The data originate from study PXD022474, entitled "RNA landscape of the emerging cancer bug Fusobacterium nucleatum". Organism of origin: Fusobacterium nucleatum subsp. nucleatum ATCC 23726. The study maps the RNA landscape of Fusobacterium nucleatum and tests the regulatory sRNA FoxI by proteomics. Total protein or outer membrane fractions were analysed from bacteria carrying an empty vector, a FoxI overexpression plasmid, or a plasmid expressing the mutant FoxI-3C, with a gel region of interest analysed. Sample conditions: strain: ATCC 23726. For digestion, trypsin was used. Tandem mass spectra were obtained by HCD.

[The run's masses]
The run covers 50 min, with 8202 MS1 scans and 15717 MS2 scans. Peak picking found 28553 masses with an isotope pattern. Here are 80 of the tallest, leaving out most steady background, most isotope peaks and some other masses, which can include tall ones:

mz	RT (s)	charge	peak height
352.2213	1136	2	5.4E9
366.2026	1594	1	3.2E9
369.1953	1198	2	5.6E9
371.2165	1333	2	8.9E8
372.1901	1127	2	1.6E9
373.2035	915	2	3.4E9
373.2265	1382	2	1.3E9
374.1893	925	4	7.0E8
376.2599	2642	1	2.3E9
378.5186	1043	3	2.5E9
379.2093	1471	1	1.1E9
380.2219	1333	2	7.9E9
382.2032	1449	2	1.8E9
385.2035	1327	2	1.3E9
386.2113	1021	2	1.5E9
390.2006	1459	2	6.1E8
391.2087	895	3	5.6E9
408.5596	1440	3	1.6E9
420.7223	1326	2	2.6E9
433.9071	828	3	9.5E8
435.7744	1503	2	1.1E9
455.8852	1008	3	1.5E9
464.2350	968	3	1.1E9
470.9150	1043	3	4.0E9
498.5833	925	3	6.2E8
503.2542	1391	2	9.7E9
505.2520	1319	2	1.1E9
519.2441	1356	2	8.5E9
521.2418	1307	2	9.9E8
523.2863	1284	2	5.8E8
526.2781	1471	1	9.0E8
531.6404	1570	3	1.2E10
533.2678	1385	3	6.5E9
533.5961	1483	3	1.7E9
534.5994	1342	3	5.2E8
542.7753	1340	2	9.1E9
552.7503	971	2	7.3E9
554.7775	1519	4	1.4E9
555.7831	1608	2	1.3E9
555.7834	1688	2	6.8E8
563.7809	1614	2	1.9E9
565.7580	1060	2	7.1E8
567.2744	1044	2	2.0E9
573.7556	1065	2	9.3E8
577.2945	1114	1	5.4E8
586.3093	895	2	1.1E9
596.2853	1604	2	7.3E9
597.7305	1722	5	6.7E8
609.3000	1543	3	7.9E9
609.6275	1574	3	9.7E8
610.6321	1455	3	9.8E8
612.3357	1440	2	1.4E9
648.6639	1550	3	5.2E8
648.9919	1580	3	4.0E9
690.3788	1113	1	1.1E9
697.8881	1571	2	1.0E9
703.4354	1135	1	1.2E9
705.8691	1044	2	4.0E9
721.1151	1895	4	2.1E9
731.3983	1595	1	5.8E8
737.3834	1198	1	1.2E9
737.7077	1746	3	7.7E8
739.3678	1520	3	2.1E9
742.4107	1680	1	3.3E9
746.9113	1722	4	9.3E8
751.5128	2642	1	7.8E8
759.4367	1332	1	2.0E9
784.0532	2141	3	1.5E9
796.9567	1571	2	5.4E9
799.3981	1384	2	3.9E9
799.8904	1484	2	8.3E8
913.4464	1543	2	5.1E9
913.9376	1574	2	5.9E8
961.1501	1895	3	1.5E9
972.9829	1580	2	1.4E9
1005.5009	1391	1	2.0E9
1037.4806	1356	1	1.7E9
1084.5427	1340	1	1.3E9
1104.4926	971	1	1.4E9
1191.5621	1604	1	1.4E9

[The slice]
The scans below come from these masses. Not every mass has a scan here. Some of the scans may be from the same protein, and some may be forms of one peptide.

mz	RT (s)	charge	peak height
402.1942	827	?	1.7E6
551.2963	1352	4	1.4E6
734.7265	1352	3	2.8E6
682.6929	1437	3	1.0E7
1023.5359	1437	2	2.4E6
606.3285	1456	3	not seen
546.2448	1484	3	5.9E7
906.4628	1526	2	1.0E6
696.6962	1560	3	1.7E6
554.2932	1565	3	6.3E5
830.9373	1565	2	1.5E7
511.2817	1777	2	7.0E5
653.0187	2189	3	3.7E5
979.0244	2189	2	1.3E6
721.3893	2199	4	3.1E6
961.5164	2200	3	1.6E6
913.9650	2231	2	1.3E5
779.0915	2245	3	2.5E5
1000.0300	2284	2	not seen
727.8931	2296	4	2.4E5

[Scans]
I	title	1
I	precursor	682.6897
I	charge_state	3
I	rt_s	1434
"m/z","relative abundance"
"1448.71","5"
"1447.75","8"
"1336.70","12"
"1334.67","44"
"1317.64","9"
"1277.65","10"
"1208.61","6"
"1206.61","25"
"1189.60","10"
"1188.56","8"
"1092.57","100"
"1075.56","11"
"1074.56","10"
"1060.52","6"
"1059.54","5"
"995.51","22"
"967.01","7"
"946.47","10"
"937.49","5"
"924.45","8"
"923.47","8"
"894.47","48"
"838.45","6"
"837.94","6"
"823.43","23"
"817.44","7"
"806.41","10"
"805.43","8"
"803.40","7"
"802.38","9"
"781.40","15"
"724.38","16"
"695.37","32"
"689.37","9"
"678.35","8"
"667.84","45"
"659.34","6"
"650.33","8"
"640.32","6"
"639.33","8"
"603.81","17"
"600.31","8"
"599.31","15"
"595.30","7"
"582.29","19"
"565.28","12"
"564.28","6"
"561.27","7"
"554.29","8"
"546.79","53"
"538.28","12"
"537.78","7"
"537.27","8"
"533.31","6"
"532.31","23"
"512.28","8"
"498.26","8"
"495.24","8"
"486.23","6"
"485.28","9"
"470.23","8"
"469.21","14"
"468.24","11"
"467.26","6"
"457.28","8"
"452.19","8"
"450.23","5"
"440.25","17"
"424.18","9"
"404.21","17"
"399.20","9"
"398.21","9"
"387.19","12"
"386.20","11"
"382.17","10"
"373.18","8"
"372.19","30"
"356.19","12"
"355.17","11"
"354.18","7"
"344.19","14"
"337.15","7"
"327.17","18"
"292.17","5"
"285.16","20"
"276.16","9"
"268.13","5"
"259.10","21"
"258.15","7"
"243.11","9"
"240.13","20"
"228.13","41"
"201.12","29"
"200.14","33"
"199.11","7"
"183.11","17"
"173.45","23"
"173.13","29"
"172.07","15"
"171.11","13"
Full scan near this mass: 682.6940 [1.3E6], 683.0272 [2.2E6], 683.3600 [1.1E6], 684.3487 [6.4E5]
Explained peaks: {"y2 +EK": 276.16, "y3 +Q": 404.21, "y4 +K": 532.31, "y5 +Y": 695.37, "y6 +Q": 823.43, "y7 +A": 894.47, "y8 +T": 995.51, "y8++": 498.26, "y9 +P": 1092.57, "y9++": 546.79, "y10 +N": 1206.61, "y10++": 603.81, "y11 +A": 1277.65, "y11++": 639.33, "y12 +G": 1334.67, "y12++": 667.84, "y13 +I": 1447.75, "y13++": 724.38, "y14++ +N": 781.40, "y15++ +L": 837.94, "y17++ +GN": 923.47, "b2 +LS": 201.12, "b3 +G": 258.15, "b4 +N": 372.19, "b5 +L": 485.28, "b6 +N": 599.31, "y3-H2O": 386.20, "y3-NH3": 387.19, "y5-NH3": 678.35, "y6-H2O": 805.43, "y6-NH3": 806.41, "y9-H2O": 1074.56, "y9-H2O++": 537.78, "y9-NH3++": 538.28, "y10-NH3": 1189.60, "y10-NH3++": 595.30, "y12-NH3": 1317.64, "b2-H2O": 183.11, "b3-H2O": 240.13, "b4-H2O": 354.18, "b4-NH3": 355.17, "b5-H2O": 467.26, "b5-NH3": 468.24, "b6-NH3": 582.29, "a2": 173.13, "a4": 344.19, "a5": 457.28, "internal-IG": 171.11, "internal-GN": 172.07, "internal-PT": 199.11, "internal-NL-CO": 200.14, "internal-NL": 228.13, "internal-GAN": 243.11, "internal-SGN": 259.10, "internal-GNL": 285.16, "internal-YK": 292.17, "internal-NIGA": 356.19, "internal-PTAQ": 398.21, "internal-PTAQY": 561.27, "internal-PTAQYK": 689.37, "y9-H2O 13C": 1075.56}
Best candidate: LSGNLNIGANPTAQYKQEK
Estimated probability: 0.99

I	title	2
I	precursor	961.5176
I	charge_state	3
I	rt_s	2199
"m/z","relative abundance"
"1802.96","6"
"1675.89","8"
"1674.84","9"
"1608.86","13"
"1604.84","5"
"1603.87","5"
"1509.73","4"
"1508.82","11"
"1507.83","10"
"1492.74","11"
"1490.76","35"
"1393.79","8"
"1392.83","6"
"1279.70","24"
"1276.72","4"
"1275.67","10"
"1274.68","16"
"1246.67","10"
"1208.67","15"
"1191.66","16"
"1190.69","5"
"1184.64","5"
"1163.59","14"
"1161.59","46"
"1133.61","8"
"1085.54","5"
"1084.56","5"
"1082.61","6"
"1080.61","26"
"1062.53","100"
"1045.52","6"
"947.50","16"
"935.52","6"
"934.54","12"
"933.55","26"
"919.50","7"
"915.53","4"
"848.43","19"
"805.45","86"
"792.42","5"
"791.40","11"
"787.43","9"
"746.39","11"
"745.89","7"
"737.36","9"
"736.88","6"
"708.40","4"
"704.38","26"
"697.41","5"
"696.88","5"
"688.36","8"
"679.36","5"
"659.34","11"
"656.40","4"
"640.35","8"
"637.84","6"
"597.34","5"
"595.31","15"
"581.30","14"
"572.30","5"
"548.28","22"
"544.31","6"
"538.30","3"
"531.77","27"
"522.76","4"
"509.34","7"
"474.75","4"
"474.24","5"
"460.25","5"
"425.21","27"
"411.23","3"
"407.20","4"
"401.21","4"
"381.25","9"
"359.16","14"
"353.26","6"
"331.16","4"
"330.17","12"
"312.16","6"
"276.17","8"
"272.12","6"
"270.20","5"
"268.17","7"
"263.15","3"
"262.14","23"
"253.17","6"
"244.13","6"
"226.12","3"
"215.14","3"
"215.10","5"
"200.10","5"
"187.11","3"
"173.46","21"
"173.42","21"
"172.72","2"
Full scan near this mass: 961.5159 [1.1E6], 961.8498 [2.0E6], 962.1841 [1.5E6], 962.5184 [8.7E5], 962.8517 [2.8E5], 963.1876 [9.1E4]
Explained peaks: {"y2 +DK": 262.14, "y3 +Y": 425.21, "y4 +I": 538.30, "y5 +G": 595.31, "y6 +L": 708.40, "y7 +P": 805.45, "y8 +K": 933.55, "y9 +F": 1080.61, "y10 +Q": 1208.67, "y11 +A": 1279.70, "y11++": 640.35, "y13 +DL": 1507.83, "y14 +T": 1608.86, "b2 +LR": 270.20, "b4 +YD": 548.28, "b6 +GV": 704.38, "b7 +S": 791.40, "b8 +G": 848.43, "b9 +V": 947.50, "b9++": 474.24, "b10 +D": 1062.53, "b10++": 531.77, "b11 +V": 1161.59, "b11++": 581.30, "b12 +L": 1274.68, "b12++": 637.84, "b13++ +T": 688.36, "b14 +D": 1490.76, "b14++": 745.89, "b16 +LA": 1674.84, "b17 +Q": 1802.96, "y2-H2O": 244.13, "y3-H2O": 407.20, "y7-H2O": 787.43, "y8-H2O": 915.53, "y10-NH3": 1191.66, "b2-NH3": 253.17, "b10-H2O++": 522.76, "b11-H2O++": 572.30, "b13-H2O++": 679.36, "b14-H2O++": 736.88, "b14-NH3++": 737.36, "a9": 919.50, "internal-PLG": 268.17, "internal-DGV": 272.12, "internal-FK": 276.17, "internal-LTD-H2O": 312.16, "internal-LTD": 330.17, "internal-DGVS": 359.16, "internal-PLGI": 381.25, "internal-TDLA": 401.21, "internal-PLGIYD": 659.34, "b14++ 13C": 746.39}
Best candidate: LRYDGVSGVDVLTDLAQFKPLGIYDK
Estimated probability: 0.99

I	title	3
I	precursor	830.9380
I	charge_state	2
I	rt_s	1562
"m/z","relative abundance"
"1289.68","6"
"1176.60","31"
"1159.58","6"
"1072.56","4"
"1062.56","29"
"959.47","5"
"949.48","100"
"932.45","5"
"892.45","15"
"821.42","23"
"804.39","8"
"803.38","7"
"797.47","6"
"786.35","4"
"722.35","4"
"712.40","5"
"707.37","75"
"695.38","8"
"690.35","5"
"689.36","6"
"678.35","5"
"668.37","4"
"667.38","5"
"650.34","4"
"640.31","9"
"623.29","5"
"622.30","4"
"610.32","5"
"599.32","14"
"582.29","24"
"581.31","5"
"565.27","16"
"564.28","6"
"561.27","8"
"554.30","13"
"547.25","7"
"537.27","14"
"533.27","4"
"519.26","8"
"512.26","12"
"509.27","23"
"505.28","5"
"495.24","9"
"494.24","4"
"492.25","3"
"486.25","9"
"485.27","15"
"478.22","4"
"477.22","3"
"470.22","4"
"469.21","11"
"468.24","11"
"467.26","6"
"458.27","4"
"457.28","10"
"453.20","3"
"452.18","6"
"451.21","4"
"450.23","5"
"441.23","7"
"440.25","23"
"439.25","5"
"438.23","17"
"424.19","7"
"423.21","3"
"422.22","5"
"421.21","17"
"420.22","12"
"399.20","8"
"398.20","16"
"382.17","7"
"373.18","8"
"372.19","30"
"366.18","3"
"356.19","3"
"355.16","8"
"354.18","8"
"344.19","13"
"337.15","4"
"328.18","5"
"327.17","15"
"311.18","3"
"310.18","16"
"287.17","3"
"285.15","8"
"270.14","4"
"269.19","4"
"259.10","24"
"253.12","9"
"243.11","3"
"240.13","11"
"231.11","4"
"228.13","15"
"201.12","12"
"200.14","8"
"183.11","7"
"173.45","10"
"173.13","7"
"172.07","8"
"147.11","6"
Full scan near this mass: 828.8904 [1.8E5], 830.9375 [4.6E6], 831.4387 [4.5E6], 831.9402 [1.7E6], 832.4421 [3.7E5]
Relative to scan 1, the neutral mass is about 385.19 Da lighter. Recurring here: that scan's b2, b4, b5 and b6. Moved by the same mass: that scan's y8 to 610.32 (y5 here), y9 to 707.37 (y6 here), y10 to 821.42 (y7 here), y11 to 892.45 (y8 here), y12 to 949.48 (y9 here).
Explained peaks: {"y1 +K": 147.11, "y2 +Y": 310.18, "y3 +Q": 438.23, "y4 +A": 509.27, "y5 +T": 610.32, "y6 +P": 707.37, "y7 +N": 821.42, "y8 +A": 892.45, "y9 +G": 949.48, "y10 +I": 1062.56, "y11 +N": 1176.60, "y12 +L": 1289.68, "b2 +LS": 201.12, "b4 +GN": 372.19, "b5 +L": 485.27, "b6 +N": 599.32, "b7 +I": 712.40, "y3-H2O": 420.22, "y3-NH3": 421.21, "y4-NH3": 492.25, "y6-H2O": 689.36, "y6-NH3": 690.35, "y7-NH3": 804.39, "y9-NH3": 932.45, "y11-NH3": 1159.58, "b2-H2O": 183.11, "b3-H2O": 240.13, "b4-H2O": 354.18, "b4-NH3": 355.16, "b5-H2O": 467.26, "b5-NH3": 468.24, "b6-H2O": 581.31, "b6-NH3": 582.29, "b7-NH3": 695.38, "a2": 173.13, "a4": 344.19, "a5": 457.28, "internal-GN": 172.07, "internal-NL-CO": 200.14, "internal-NL": 228.13, "internal-GAN": 243.11, "internal-SGN": 259.10, "internal-PTA": 270.14, "internal-GNL": 285.15, "internal-PTAQ": 398.20, "internal-GNLN": 399.20, "internal-PTAQY": 561.27}
Best candidate: LSGNLNIGANPTAQYK
Estimated probability: 0.99

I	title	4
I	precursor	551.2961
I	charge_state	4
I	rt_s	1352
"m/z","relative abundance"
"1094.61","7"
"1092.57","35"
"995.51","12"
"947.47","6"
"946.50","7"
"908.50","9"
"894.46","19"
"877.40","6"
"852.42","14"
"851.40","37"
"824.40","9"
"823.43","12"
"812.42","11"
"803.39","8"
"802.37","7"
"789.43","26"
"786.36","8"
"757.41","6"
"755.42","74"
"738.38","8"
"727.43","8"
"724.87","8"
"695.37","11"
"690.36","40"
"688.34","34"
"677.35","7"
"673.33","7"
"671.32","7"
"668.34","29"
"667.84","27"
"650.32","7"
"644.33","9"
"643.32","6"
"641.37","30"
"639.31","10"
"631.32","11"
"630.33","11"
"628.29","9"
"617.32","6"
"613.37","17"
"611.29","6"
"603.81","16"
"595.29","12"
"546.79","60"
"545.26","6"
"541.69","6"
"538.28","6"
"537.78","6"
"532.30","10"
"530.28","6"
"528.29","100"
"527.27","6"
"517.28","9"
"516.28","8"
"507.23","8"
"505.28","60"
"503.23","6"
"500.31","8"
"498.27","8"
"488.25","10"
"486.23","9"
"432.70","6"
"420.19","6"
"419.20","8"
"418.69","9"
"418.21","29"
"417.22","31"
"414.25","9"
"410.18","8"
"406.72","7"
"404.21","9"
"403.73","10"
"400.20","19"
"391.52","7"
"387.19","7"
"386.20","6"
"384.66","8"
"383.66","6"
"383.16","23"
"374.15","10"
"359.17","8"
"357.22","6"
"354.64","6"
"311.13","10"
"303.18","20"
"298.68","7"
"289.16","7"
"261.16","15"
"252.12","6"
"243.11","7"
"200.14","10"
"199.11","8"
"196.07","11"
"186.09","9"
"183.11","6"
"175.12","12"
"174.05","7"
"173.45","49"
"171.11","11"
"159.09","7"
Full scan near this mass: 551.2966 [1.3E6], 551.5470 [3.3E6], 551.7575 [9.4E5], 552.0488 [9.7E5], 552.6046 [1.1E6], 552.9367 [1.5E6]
Relative to scan 1, the neutral mass is about 156.11 Da heavier. The peaks in common include scan 1's y5, y6, y7, y8, y9, y9++, y10++ and y12++. Moved by the same mass: scan 1's b2 to 357.22 (b3 here), b3 to 414.25 (b4 here), b4 to 528.29 (b5 here), b5 to 641.37 (b6 here), b6 to 755.42 (b7 here).
Explained peaks: {"y3 +QEK": 404.21, "y4 +K": 532.30, "y5 +Y": 695.37, "y6 +Q": 823.43, "y7 +A": 894.46, "y8 +T": 995.51, "y9 +P": 1092.57, "y9++": 546.79, "y10++ +N": 603.81, "y12++ +GA": 667.84, "b3 +RLS": 357.22, "b4 +G": 414.25, "b5 +N": 528.29, "b6 +L": 641.37, "b7 +N": 755.42, "y3-H2O": 386.20, "y3-NH3": 387.19, "y5-H2O": 677.35, "y9-H2O++": 537.78, "y9-NH3++": 538.28, "y10-NH3++": 595.29, "y11-H2O++": 630.33, "b7-NH3": 738.38, "b9-NH3": 908.50, "internal-GAN": 243.11, "y12++ 13C": 668.34}
Best candidate: RLSGNLNIGANPTAQYKQEK
Estimated probability: 0.99

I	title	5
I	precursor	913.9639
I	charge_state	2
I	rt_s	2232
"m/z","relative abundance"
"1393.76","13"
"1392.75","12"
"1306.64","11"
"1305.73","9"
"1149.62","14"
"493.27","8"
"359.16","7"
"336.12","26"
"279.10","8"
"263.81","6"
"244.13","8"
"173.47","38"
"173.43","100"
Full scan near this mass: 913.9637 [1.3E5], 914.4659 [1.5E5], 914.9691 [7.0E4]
Explained peaks: {"y4": 493.27, "y10": 1149.62, "y12 +GV": 1305.73, "y13 +S": 1392.75, "b2 +YD": 279.10, "b3 +G": 336.12, "internal-GVS": 244.13, "internal-DGVS": 359.16, "y13 13C": 1393.76}
Best candidate: YDGVSGVDVLTDLAQFK
Estimated probability: 0.90

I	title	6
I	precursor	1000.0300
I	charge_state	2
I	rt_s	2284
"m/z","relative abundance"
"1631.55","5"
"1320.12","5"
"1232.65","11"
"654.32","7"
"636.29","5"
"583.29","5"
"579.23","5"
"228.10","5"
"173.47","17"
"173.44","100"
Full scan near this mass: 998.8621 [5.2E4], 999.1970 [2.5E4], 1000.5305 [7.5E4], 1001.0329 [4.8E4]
Explained peaks: {"y11": 1232.65, "b2 +(ac)-AN": 228.10, "b5 +LNQ": 583.29, "b6 +A": 654.32}
Best candidate: (ac)-ANLNQAIPNIALTFVDDK
Estimated probability: 0.40
Not ruled out: something unlisted 0.60

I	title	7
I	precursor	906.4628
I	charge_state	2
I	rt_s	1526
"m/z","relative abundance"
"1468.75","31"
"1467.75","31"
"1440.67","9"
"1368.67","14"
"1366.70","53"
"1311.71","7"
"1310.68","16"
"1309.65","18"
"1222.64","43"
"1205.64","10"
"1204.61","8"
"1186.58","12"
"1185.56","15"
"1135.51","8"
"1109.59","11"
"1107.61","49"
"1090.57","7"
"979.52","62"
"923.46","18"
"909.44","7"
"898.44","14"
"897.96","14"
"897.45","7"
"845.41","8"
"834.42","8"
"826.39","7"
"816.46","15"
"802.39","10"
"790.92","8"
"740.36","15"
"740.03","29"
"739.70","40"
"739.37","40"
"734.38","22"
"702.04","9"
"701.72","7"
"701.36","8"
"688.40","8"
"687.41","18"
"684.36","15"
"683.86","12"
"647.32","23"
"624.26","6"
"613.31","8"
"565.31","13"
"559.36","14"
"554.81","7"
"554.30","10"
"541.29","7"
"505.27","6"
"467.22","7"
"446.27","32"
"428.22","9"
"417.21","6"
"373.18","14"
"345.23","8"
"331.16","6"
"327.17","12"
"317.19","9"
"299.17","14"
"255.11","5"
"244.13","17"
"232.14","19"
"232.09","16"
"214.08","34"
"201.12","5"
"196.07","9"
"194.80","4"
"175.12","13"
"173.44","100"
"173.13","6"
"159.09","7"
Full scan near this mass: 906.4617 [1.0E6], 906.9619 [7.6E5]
Explained peaks: {"y1 +R": 175.12, "y2 +G": 232.14, "y3 +L": 345.23, "y4 +T": 446.27, "y5 +I": 559.36, "y6 +Q": 687.41, "y7 +E": 816.46, "y8 +Y": 979.52, "y9 +K": 1107.61, "y10 +N(deam)": 1222.64, "y11 +S": 1309.65, "y12 +G": 1366.70, "y12++": 683.86, "y13 +T": 1467.75, "y13++": 734.38, "y14++ +L": 790.92, "b3 +GSS": 232.09, "b9++": 417.21, "y10-H2O": 1204.61, "y10-NH3": 1205.64, "b3-H2O": 214.08, "b4-H2O": 327.17, "b5-H2O": 428.22, "prec-H2O++": 897.45, "prec-NH3++": 897.96, "internal-N(deam)K": 244.13, "internal-SN(deam)K": 331.16, "y12++ 13C": 684.36, "y13 13C": 1468.75}
Best candidate: GSSLTGSN(deam)KYEQITLGR
Estimated probability: 0.99

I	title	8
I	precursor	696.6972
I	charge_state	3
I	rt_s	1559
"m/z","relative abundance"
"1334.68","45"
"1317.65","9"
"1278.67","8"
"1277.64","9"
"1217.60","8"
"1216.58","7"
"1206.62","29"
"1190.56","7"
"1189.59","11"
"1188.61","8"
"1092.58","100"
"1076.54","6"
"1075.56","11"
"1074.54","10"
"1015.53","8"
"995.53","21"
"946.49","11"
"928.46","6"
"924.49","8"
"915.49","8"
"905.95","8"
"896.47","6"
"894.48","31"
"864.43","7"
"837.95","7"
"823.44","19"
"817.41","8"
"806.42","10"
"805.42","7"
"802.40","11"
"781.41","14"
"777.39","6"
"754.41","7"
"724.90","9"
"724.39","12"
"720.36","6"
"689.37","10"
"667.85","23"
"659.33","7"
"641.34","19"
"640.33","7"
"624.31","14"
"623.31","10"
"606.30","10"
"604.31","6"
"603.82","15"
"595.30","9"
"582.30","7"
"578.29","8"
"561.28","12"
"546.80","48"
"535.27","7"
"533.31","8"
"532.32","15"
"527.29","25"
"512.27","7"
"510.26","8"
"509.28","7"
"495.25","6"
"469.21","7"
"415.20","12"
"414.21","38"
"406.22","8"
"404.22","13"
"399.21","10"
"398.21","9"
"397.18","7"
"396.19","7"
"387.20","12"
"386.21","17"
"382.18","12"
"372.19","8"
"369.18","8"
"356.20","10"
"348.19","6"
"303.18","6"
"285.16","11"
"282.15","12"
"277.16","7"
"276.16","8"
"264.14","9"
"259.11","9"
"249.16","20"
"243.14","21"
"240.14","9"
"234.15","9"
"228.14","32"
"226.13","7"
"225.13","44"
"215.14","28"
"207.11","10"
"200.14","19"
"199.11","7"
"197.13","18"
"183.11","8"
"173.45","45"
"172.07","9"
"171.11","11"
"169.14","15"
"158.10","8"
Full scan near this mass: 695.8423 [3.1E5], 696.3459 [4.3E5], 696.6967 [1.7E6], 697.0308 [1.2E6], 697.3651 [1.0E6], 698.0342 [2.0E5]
Relative to scan 1, the neutral mass is about 42.02 Da heavier. The peaks in common include scan 1's y10, y10++, y11, y12, y12++, y13++, y14++ and y15++. Shifted by that mass: scan 1's b4 to 414.21, b5 to 527.29, b6 to 641.34.
Explained peaks: {"y2 +EK": 276.16, "y3 +Q": 404.22, "y4 +K": 532.32, "y5++ +Y": 348.19, "y6 +Q": 823.44, "y7 +A": 894.48, "y8 +T": 995.53, "y9 +P": 1092.58, "y9++": 546.80, "y10 +N": 1206.62, "y10++": 603.82, "y11 +A": 1277.64, "y12 +G": 1334.68, "y12++": 667.85, "y13++ +I": 724.39, "y14++ +N": 781.41, "y15++ +L": 837.95, "b2 +(ac)-LS": 243.14, "b4 +GN": 414.21, "b5 +L": 527.29, "b6 +N": 641.34, "b7 +I": 754.41, "y3-H2O": 386.21, "y3-NH3": 387.20, "y6-H2O": 805.42, "y6-NH3": 806.42, "y10-H2O": 1188.61, "y10-NH3": 1189.59, "y10-NH3++": 595.30, "y12-NH3": 1317.65, "y12-NH3++": 659.33, "b2-H2O": 225.13, "b3-H2O": 282.15, "b4-H2O": 396.19, "b4-NH3": 397.18, "b5-H2O": 509.28, "b5-NH3": 510.26, "b6-H2O": 623.31, "b6-NH3": 624.31, "b11-H2O": 1075.56, "b11-NH3": 1076.54, "a2": 215.14, "internal-IG": 171.11, "internal-GN": 172.07, "internal-PT": 199.11, "internal-NL-CO": 200.14, "internal-NL": 228.14, "internal-SGN": 259.11, "internal-GNL": 285.16, "internal-NIGA": 356.20, "internal-SGNL": 372.19, "internal-PTAQ": 398.21, "internal-PTAQY": 561.28, "internal-PTAQYK": 689.37}
Best candidate: (ac)-LSGNLNIGANPTAQYKQEK
Estimated probability: 0.70
Not ruled out: something unlisted 0.30

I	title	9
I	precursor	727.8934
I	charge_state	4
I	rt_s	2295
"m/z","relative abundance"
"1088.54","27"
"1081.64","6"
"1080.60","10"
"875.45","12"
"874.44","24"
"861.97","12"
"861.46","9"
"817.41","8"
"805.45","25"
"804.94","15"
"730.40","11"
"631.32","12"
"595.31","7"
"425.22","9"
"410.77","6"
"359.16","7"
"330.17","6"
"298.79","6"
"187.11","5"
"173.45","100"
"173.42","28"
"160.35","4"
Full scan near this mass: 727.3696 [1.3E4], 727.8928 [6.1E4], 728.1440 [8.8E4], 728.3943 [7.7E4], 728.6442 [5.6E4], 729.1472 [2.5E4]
Explained peaks: {"y5": 595.31, "y7 +PL": 805.45, "y9 +FK": 1080.60, "y14++": 804.94, "b5": 631.32, "b6 +V": 730.40, "b7 +S": 817.41, "b8 +G": 874.44, "b10 +VD": 1088.54}
Best candidate: (+26)-LRYDGVSGVDVLTDLAQFKPLGIYDK
Estimated probability: 0.40
Not ruled out: something unlisted 0.60

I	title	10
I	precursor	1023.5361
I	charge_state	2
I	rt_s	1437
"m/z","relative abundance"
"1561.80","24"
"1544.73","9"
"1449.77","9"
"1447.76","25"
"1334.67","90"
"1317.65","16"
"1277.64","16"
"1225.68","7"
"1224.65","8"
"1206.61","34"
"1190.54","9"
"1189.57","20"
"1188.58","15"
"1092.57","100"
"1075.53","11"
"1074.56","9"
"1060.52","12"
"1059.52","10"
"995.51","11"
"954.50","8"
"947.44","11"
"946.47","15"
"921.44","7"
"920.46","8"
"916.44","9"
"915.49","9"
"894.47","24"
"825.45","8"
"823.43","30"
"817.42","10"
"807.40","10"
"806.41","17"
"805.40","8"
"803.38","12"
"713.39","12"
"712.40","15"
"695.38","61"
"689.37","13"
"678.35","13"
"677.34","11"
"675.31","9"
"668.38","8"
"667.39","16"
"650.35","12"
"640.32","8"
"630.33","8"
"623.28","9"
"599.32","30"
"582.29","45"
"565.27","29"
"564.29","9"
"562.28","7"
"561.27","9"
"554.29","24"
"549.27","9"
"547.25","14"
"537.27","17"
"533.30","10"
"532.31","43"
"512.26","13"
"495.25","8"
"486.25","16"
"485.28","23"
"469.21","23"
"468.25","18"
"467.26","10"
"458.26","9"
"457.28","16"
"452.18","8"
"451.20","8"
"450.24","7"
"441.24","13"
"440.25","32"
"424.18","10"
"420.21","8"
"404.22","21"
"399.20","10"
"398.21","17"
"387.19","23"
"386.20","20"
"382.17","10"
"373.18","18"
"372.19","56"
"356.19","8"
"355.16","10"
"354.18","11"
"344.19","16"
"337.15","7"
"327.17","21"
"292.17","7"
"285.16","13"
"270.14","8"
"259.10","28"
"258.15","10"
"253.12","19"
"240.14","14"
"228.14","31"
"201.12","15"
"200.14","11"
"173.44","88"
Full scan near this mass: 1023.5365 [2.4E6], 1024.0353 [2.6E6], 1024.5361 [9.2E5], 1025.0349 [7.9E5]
Same neutral mass as scan 1, at another charge and at about the same time. The peaks in common include scan 1's y6, y7, y8, y9, y10, y11, y12 and y13.
Explained peaks: {"y3 +QEK": 404.22, "y4 +K": 532.31, "y5 +Y": 695.38, "y6 +Q": 823.43, "y7 +A": 894.47, "y8 +T": 995.51, "y9 +P": 1092.57, "y10 +N": 1206.61, "y11 +A": 1277.64, "y12 +G": 1334.67, "y13 +I": 1447.76, "y14 +N": 1561.80, "b2 +LS": 201.12, "b3 +G": 258.15, "b4 +N": 372.19, "b5 +L": 485.28, "b6 +N": 599.32, "b7 +I": 712.40, "b10 +GAN": 954.50, "y3-H2O": 386.20, "y3-NH3": 387.19, "y5-NH3": 678.35, "y6-NH3": 806.41, "y9-H2O": 1074.56, "y9-NH3": 1075.53, "y10-NH3": 1189.57, "y11-H2O++": 630.33, "y12-NH3": 1317.65, "b3-H2O": 240.14, "b4-H2O": 354.18, "b4-NH3": 355.16, "b5-H2O": 467.26, "b5-NH3": 468.25, "b6-NH3": 582.29, "a4": 344.19, "internal-NL-CO": 200.14, "internal-NL": 228.14, "internal-SGN": 259.10, "internal-PTA": 270.14, "internal-GNL": 285.16, "internal-NIGA": 356.19, "internal-GNLN": 399.20, "internal-YKQE": 549.27, "internal-PTAQY": 561.27, "internal-PTAQYK": 689.37}
Best candidate: LSGNLNIGANPTAQYKQEK
Estimated probability: 0.99

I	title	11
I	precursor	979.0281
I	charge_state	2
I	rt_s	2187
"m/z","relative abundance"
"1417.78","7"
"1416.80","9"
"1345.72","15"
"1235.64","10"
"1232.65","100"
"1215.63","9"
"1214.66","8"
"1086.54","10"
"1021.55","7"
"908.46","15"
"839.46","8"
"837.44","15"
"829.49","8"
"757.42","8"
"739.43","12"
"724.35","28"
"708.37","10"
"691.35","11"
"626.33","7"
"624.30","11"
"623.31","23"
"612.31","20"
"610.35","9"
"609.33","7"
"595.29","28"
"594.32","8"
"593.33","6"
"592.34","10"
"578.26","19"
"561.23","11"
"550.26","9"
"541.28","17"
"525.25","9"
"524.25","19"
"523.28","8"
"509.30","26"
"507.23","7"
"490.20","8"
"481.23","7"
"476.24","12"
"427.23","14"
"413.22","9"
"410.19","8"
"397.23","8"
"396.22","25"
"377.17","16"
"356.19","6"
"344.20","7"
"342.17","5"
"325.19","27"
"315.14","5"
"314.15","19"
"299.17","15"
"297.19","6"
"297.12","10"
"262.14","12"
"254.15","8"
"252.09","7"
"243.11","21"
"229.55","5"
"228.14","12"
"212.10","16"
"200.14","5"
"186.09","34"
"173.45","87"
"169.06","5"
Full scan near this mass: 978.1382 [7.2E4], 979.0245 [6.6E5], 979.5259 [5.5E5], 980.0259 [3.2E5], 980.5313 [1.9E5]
Explained peaks: {"y2 +DK": 262.14, "y3 +D": 377.17, "y4 +V": 476.24, "y5 +F": 623.31, "y6 +T": 724.35, "y7 +L": 837.44, "y8 +A": 908.46, "y9 +I": 1021.55, "y11 +PN": 1232.65, "y12 +I": 1345.72, "b2 +AN": 186.09, "b3 +L": 299.17, "b4 +N": 413.22, "b5 +Q": 541.28, "b6 +A": 612.31, "y11-H2O": 1214.66, "y11-NH3": 1215.63, "b2-NH3": 169.06, "b5-NH3": 524.25, "b6-NH3": 595.29, "b7-NH3": 708.37, "internal-PN": 212.10, "internal-NL": 228.14, "internal-NQ": 243.11, "internal-NQA": 314.15, "internal-IPN": 325.19, "internal-LNQ": 356.19, "internal-PNIAL": 509.30, "internal-PNIALT": 610.35}
Best candidate: ANLNQAIPNIALTFVDDK
Estimated probability: 0.99

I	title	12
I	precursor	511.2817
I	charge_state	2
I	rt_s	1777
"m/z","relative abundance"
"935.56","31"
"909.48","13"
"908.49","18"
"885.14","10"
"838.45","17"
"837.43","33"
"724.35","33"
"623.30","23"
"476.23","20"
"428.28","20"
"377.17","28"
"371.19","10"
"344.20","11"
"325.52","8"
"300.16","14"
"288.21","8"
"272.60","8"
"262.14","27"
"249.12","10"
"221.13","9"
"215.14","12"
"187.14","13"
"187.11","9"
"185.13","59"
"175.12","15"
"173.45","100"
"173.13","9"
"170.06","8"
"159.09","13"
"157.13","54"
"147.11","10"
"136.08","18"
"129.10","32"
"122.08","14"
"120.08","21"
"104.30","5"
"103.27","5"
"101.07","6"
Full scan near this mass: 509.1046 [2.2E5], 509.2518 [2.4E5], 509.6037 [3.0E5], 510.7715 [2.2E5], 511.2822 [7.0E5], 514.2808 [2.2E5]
Relative to scan 11, the neutral mass is about 935.49 Da lighter. The peaks in common include that scan's y2, y3, y4, y5, y6 and y7.
Explained peaks: {"y1 +K": 147.11, "y2 +D": 262.14, "y3 +D": 377.17, "y4 +V": 476.23, "y5 +F": 623.30, "y6 +T": 724.35, "y7 +L": 837.43, "b2 +IA": 185.13, "y1-H2O": 129.10, "a2": 157.13, "internal-LT-CO": 187.14, "internal-LT": 215.14, "internal-TF": 249.12, "imm F": 120.08}
Best candidate: IALTFVDDK
Estimated probability: 0.99

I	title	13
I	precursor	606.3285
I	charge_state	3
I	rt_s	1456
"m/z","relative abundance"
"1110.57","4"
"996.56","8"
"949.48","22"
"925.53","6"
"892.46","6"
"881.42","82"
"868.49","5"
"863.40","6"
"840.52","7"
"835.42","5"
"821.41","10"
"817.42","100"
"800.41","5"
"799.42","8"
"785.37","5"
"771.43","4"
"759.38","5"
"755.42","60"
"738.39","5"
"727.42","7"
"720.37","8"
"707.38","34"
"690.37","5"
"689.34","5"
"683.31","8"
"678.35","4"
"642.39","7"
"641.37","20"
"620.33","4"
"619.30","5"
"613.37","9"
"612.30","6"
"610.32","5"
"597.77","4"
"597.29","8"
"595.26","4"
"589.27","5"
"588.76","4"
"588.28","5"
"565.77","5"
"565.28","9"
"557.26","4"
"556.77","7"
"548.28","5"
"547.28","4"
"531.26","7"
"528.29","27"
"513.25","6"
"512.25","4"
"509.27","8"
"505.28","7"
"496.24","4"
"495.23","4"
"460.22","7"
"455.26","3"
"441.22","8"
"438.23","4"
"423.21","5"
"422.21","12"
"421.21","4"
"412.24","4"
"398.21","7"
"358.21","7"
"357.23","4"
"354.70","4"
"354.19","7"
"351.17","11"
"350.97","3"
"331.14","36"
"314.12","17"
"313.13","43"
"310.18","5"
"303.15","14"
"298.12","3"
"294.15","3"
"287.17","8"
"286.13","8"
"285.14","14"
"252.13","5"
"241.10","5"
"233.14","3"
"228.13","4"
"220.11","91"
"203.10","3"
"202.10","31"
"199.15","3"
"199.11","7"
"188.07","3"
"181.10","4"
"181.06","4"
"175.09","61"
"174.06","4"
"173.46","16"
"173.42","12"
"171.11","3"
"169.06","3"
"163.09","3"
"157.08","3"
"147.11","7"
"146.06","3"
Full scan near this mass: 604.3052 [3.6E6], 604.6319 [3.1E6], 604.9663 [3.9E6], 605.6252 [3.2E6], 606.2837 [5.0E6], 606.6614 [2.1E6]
Relative to scan 3, the neutral mass is about 156.10 Da heavier. Recurring here: scan 3's y2, y3, y4, y5, y6, y7, y8 and y9. Shifted by that mass: scan 3's b2 to 357.23 (b3 here), b4 to 528.29 (b5 here), b5 to 641.37 (b6 here), b6 to 755.42 (b7 here), b7 to 868.49 (b8 here).
Explained peaks: {"y1 +K": 147.11, "y2 +Y": 310.18, "y3 +Q": 438.23, "y4 +A": 509.27, "y5 +T": 610.32, "y6 +P": 707.38, "y6++": 354.19, "y7 +N": 821.41, "y8 +A": 892.46, "y9 +G": 949.48, "b3 +RLS": 357.23, "b5 +GN": 528.29, "b6 +L": 641.37, "b7 +N": 755.42, "b8 +I": 868.49, "b9 +G": 925.53, "b10 +A": 996.56, "b14++": 690.37, "y3-NH3": 421.21, "b7-NH3": 738.39, "b11-NH3++": 547.28, "internal-NLNI": 455.26}
Best candidate: RLSGNLNIGANPTAQYK
Estimated probability: 0.99

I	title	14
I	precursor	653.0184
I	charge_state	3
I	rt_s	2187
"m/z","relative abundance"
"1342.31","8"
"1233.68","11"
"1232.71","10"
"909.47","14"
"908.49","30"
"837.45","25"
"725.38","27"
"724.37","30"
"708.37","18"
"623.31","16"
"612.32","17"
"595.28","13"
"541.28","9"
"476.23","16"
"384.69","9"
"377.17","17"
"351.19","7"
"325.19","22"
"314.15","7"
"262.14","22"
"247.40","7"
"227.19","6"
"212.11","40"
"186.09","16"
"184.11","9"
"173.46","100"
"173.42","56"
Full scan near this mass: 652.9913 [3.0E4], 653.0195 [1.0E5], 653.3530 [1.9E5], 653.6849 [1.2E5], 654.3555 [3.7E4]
The same neutral mass as scan 11, at another charge and at about the same time. Shared peaks include that scan's b5, b6, y2, y3, y4, y5, y6 and y7.
Explained peaks: {"y2 +DK": 262.14, "y3 +D": 377.17, "y4 +V": 476.23, "y5 +F": 623.31, "y6 +T": 724.37, "y7 +L": 837.45, "y8 +A": 908.49, "b2 +AN": 186.09, "b5 +LNQ": 541.28, "b6 +A": 612.32, "b7 +I": 725.38, "b12": 1233.68, "b6-NH3": 595.28, "b7-NH3": 708.37, "internal-NQA": 314.15, "internal-IPN": 325.19}
Best candidate: ANLNQAIPNIALTFVDDK
Estimated probability: 0.99

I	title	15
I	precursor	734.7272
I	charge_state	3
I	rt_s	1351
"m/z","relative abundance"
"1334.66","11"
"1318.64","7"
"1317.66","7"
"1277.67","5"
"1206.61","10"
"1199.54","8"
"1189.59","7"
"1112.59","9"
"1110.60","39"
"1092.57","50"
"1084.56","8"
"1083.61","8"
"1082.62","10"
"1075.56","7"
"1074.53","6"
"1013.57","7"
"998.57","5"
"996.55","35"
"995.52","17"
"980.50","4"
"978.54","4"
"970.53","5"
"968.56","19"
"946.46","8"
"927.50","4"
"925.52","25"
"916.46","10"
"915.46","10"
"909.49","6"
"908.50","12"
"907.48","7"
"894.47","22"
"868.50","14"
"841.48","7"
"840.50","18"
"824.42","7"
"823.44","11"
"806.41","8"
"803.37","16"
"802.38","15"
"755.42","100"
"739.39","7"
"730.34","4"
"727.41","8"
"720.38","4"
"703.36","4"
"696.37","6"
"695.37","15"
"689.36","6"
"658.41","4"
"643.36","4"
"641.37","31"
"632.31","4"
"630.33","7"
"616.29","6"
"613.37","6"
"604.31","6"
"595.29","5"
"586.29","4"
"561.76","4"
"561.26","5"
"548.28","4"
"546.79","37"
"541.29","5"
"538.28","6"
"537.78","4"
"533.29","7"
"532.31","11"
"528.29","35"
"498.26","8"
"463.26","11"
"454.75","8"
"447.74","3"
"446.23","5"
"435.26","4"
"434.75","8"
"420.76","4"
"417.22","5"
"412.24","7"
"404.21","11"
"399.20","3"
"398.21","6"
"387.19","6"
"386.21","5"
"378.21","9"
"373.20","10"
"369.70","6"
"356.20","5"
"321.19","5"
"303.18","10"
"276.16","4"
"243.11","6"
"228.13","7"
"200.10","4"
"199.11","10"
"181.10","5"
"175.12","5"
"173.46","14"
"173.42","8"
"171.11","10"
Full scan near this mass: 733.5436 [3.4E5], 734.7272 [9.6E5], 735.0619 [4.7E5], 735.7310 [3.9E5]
Same neutral mass as scan 4, at another charge and at about the same time. Shared peaks include scan 4's y3, y4, y5, y6, y7, y8, y9 and y9++.
Explained peaks: {"y2 +EK": 276.16, "y3 +Q": 404.21, "y4 +K": 532.31, "y5 +Y": 695.37, "y6 +Q": 823.44, "y7 +A": 894.47, "y7++": 447.74, "y8 +T": 995.52, "y8++": 498.26, "y9 +P": 1092.57, "y9++": 546.79, "y10 +N": 1206.61, "y12 +GA": 1334.66, "b5": 528.29, "b6 +L": 641.37, "b6++": 321.19, "b7 +N": 755.42, "b7++": 378.21, "b8 +I": 868.50, "b8++": 434.75, "b9 +G": 925.52, "b9++": 463.26, "b10 +A": 996.55, "b11 +N": 1110.60, "y3-H2O": 386.21, "y3-NH3": 387.19, "y6-NH3": 806.41, "y9-H2O++": 537.78, "y9-NH3++": 538.28, "y10-NH3": 1189.59, "y11-H2O++": 630.33, "y12-NH3": 1317.66, "b7-NH3++": 369.70, "b9-NH3": 908.50, "b9-NH3++": 454.75, "b10-H2O": 978.54, "a8": 840.50, "internal-IG": 171.11, "internal-PT-H2O": 181.10, "internal-PT": 199.11, "internal-AQ": 200.10, "internal-NL": 228.13, "internal-GAN": 243.11, "internal-PTAQ": 398.21, "internal-QYKQ": 548.28, "internal-PTAQY": 561.26, "internal-PTAQYK": 689.36}
Best candidate: RLSGNLNIGANPTAQYKQEK
Estimated probability: 0.99

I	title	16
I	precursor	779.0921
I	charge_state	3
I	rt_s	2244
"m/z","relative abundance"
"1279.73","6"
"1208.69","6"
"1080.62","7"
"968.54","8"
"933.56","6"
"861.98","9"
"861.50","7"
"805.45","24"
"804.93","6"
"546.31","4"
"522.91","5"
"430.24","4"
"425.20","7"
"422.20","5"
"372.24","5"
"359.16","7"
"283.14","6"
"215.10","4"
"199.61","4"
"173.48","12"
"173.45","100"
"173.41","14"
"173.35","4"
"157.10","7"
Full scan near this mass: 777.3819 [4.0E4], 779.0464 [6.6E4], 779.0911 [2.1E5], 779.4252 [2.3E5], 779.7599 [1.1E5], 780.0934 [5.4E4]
Compared with scan 2, the neutral mass is about 547.28 Da lighter. Recurring here: that scan's y3, y7, y8, y9, y10 and y11. Moved by the same mass: that scan's b6 to 157.10 (b2 here).
Explained peaks: {"y3 +YDK": 425.20, "y7": 805.45, "y8 +K": 933.56, "y9 +F": 1080.62, "y10 +Q": 1208.69, "y11 +A": 1279.73, "y14++ +TDL": 804.93, "y15++ +L": 861.50, "y17++ +DV": 968.54, "b2 +GV": 157.10, "b4-H2O": 283.14, "b17-H2O++": 861.98}
Best candidate: GVSGVDVLTDLAQFKPLGIYDK
Estimated probability: 0.90

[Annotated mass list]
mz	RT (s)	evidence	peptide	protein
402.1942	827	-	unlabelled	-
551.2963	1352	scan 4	RLSGNLNIGANPTAQYKQEK	Outer membrane protein transport protein, Ompp1/FadL/TodX family (D5RA45)
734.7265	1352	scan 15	RLSGNLNIGANPTAQYKQEK	Outer membrane protein transport protein, Ompp1/FadL/TodX family (D5RA45)
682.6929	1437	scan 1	LSGNLNIGANPTAQYKQEK	Outer membrane protein transport protein, Ompp1/FadL/TodX family (D5RA45)
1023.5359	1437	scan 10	LSGNLNIGANPTAQYKQEK	Outer membrane protein transport protein, Ompp1/FadL/TodX family (D5RA45)
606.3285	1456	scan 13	RLSGNLNIGANPTAQYK	Outer membrane protein transport protein, Ompp1/FadL/TodX family (D5RA45)
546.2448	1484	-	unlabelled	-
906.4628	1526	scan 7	GSSLTGSN(deam)KYEQITLGR	Outer membrane protein transport protein, Ompp1/FadL/TodX family (D5RA45)
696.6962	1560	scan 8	(ac)-LSGNLNIGANPTAQYKQEK (uncertain)	Outer membrane protein transport protein, Ompp1/FadL/TodX family (D5RA45), if the peptide is right
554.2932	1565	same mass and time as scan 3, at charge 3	LSGNLNIGANPTAQYK	Outer membrane protein transport protein, Ompp1/FadL/TodX family (D5RA45)
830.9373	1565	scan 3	LSGNLNIGANPTAQYK	Outer membrane protein transport protein, Ompp1/FadL/TodX family (D5RA45)
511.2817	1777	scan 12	IALTFVDDK	Outer membrane protein transport protein, Ompp1/FadL/TodX family (D5RA45)
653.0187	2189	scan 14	ANLNQAIPNIALTFVDDK	Outer membrane protein transport protein, Ompp1/FadL/TodX family (D5RA45)
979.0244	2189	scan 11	ANLNQAIPNIALTFVDDK	Outer membrane protein transport protein, Ompp1/FadL/TodX family (D5RA45)
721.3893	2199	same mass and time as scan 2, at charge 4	LRYDGVSGVDVLTDLAQFKPLGIYDK	Outer membrane protein transport protein, Ompp1/FadL/TodX family (D5RA45)
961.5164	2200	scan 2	LRYDGVSGVDVLTDLAQFKPLGIYDK	Outer membrane protein transport protein, Ompp1/FadL/TodX family (D5RA45)
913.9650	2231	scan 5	YDGVSGVDVLTDLAQFK	Outer membrane protein transport protein, Ompp1/FadL/TodX family (D5RA45)
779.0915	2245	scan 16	GVSGVDVLTDLAQFKPLGIYDK	Outer membrane protein transport protein, Ompp1/FadL/TodX family (D5RA45)
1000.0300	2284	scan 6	(ac)-ANLNQAIPNIALTFVDDK (only a guess)	Outer membrane protein transport protein, Ompp1/FadL/TodX family (D5RA45), if the peptide is right
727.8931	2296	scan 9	(+26)-LRYDGVSGVDVLTDLAQFKPLGIYDK (only a guess)	Outer membrane protein transport protein, Ompp1/FadL/TodX family (D5RA45), if the peptide is right

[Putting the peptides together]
- Scans 1, 2, 3, 4, 5, 7, 10, 11, 12, 13, 14, 15 and 16: 10 peptides of Outer membrane protein transport protein, Ompp1/FadL/TodX family (HMPREF0397_0080, D5RA45). These scans cover residues 83-100, 116-158 and 180-199 of its 483 residues. Scans 6, 8 and 9 may belong here too.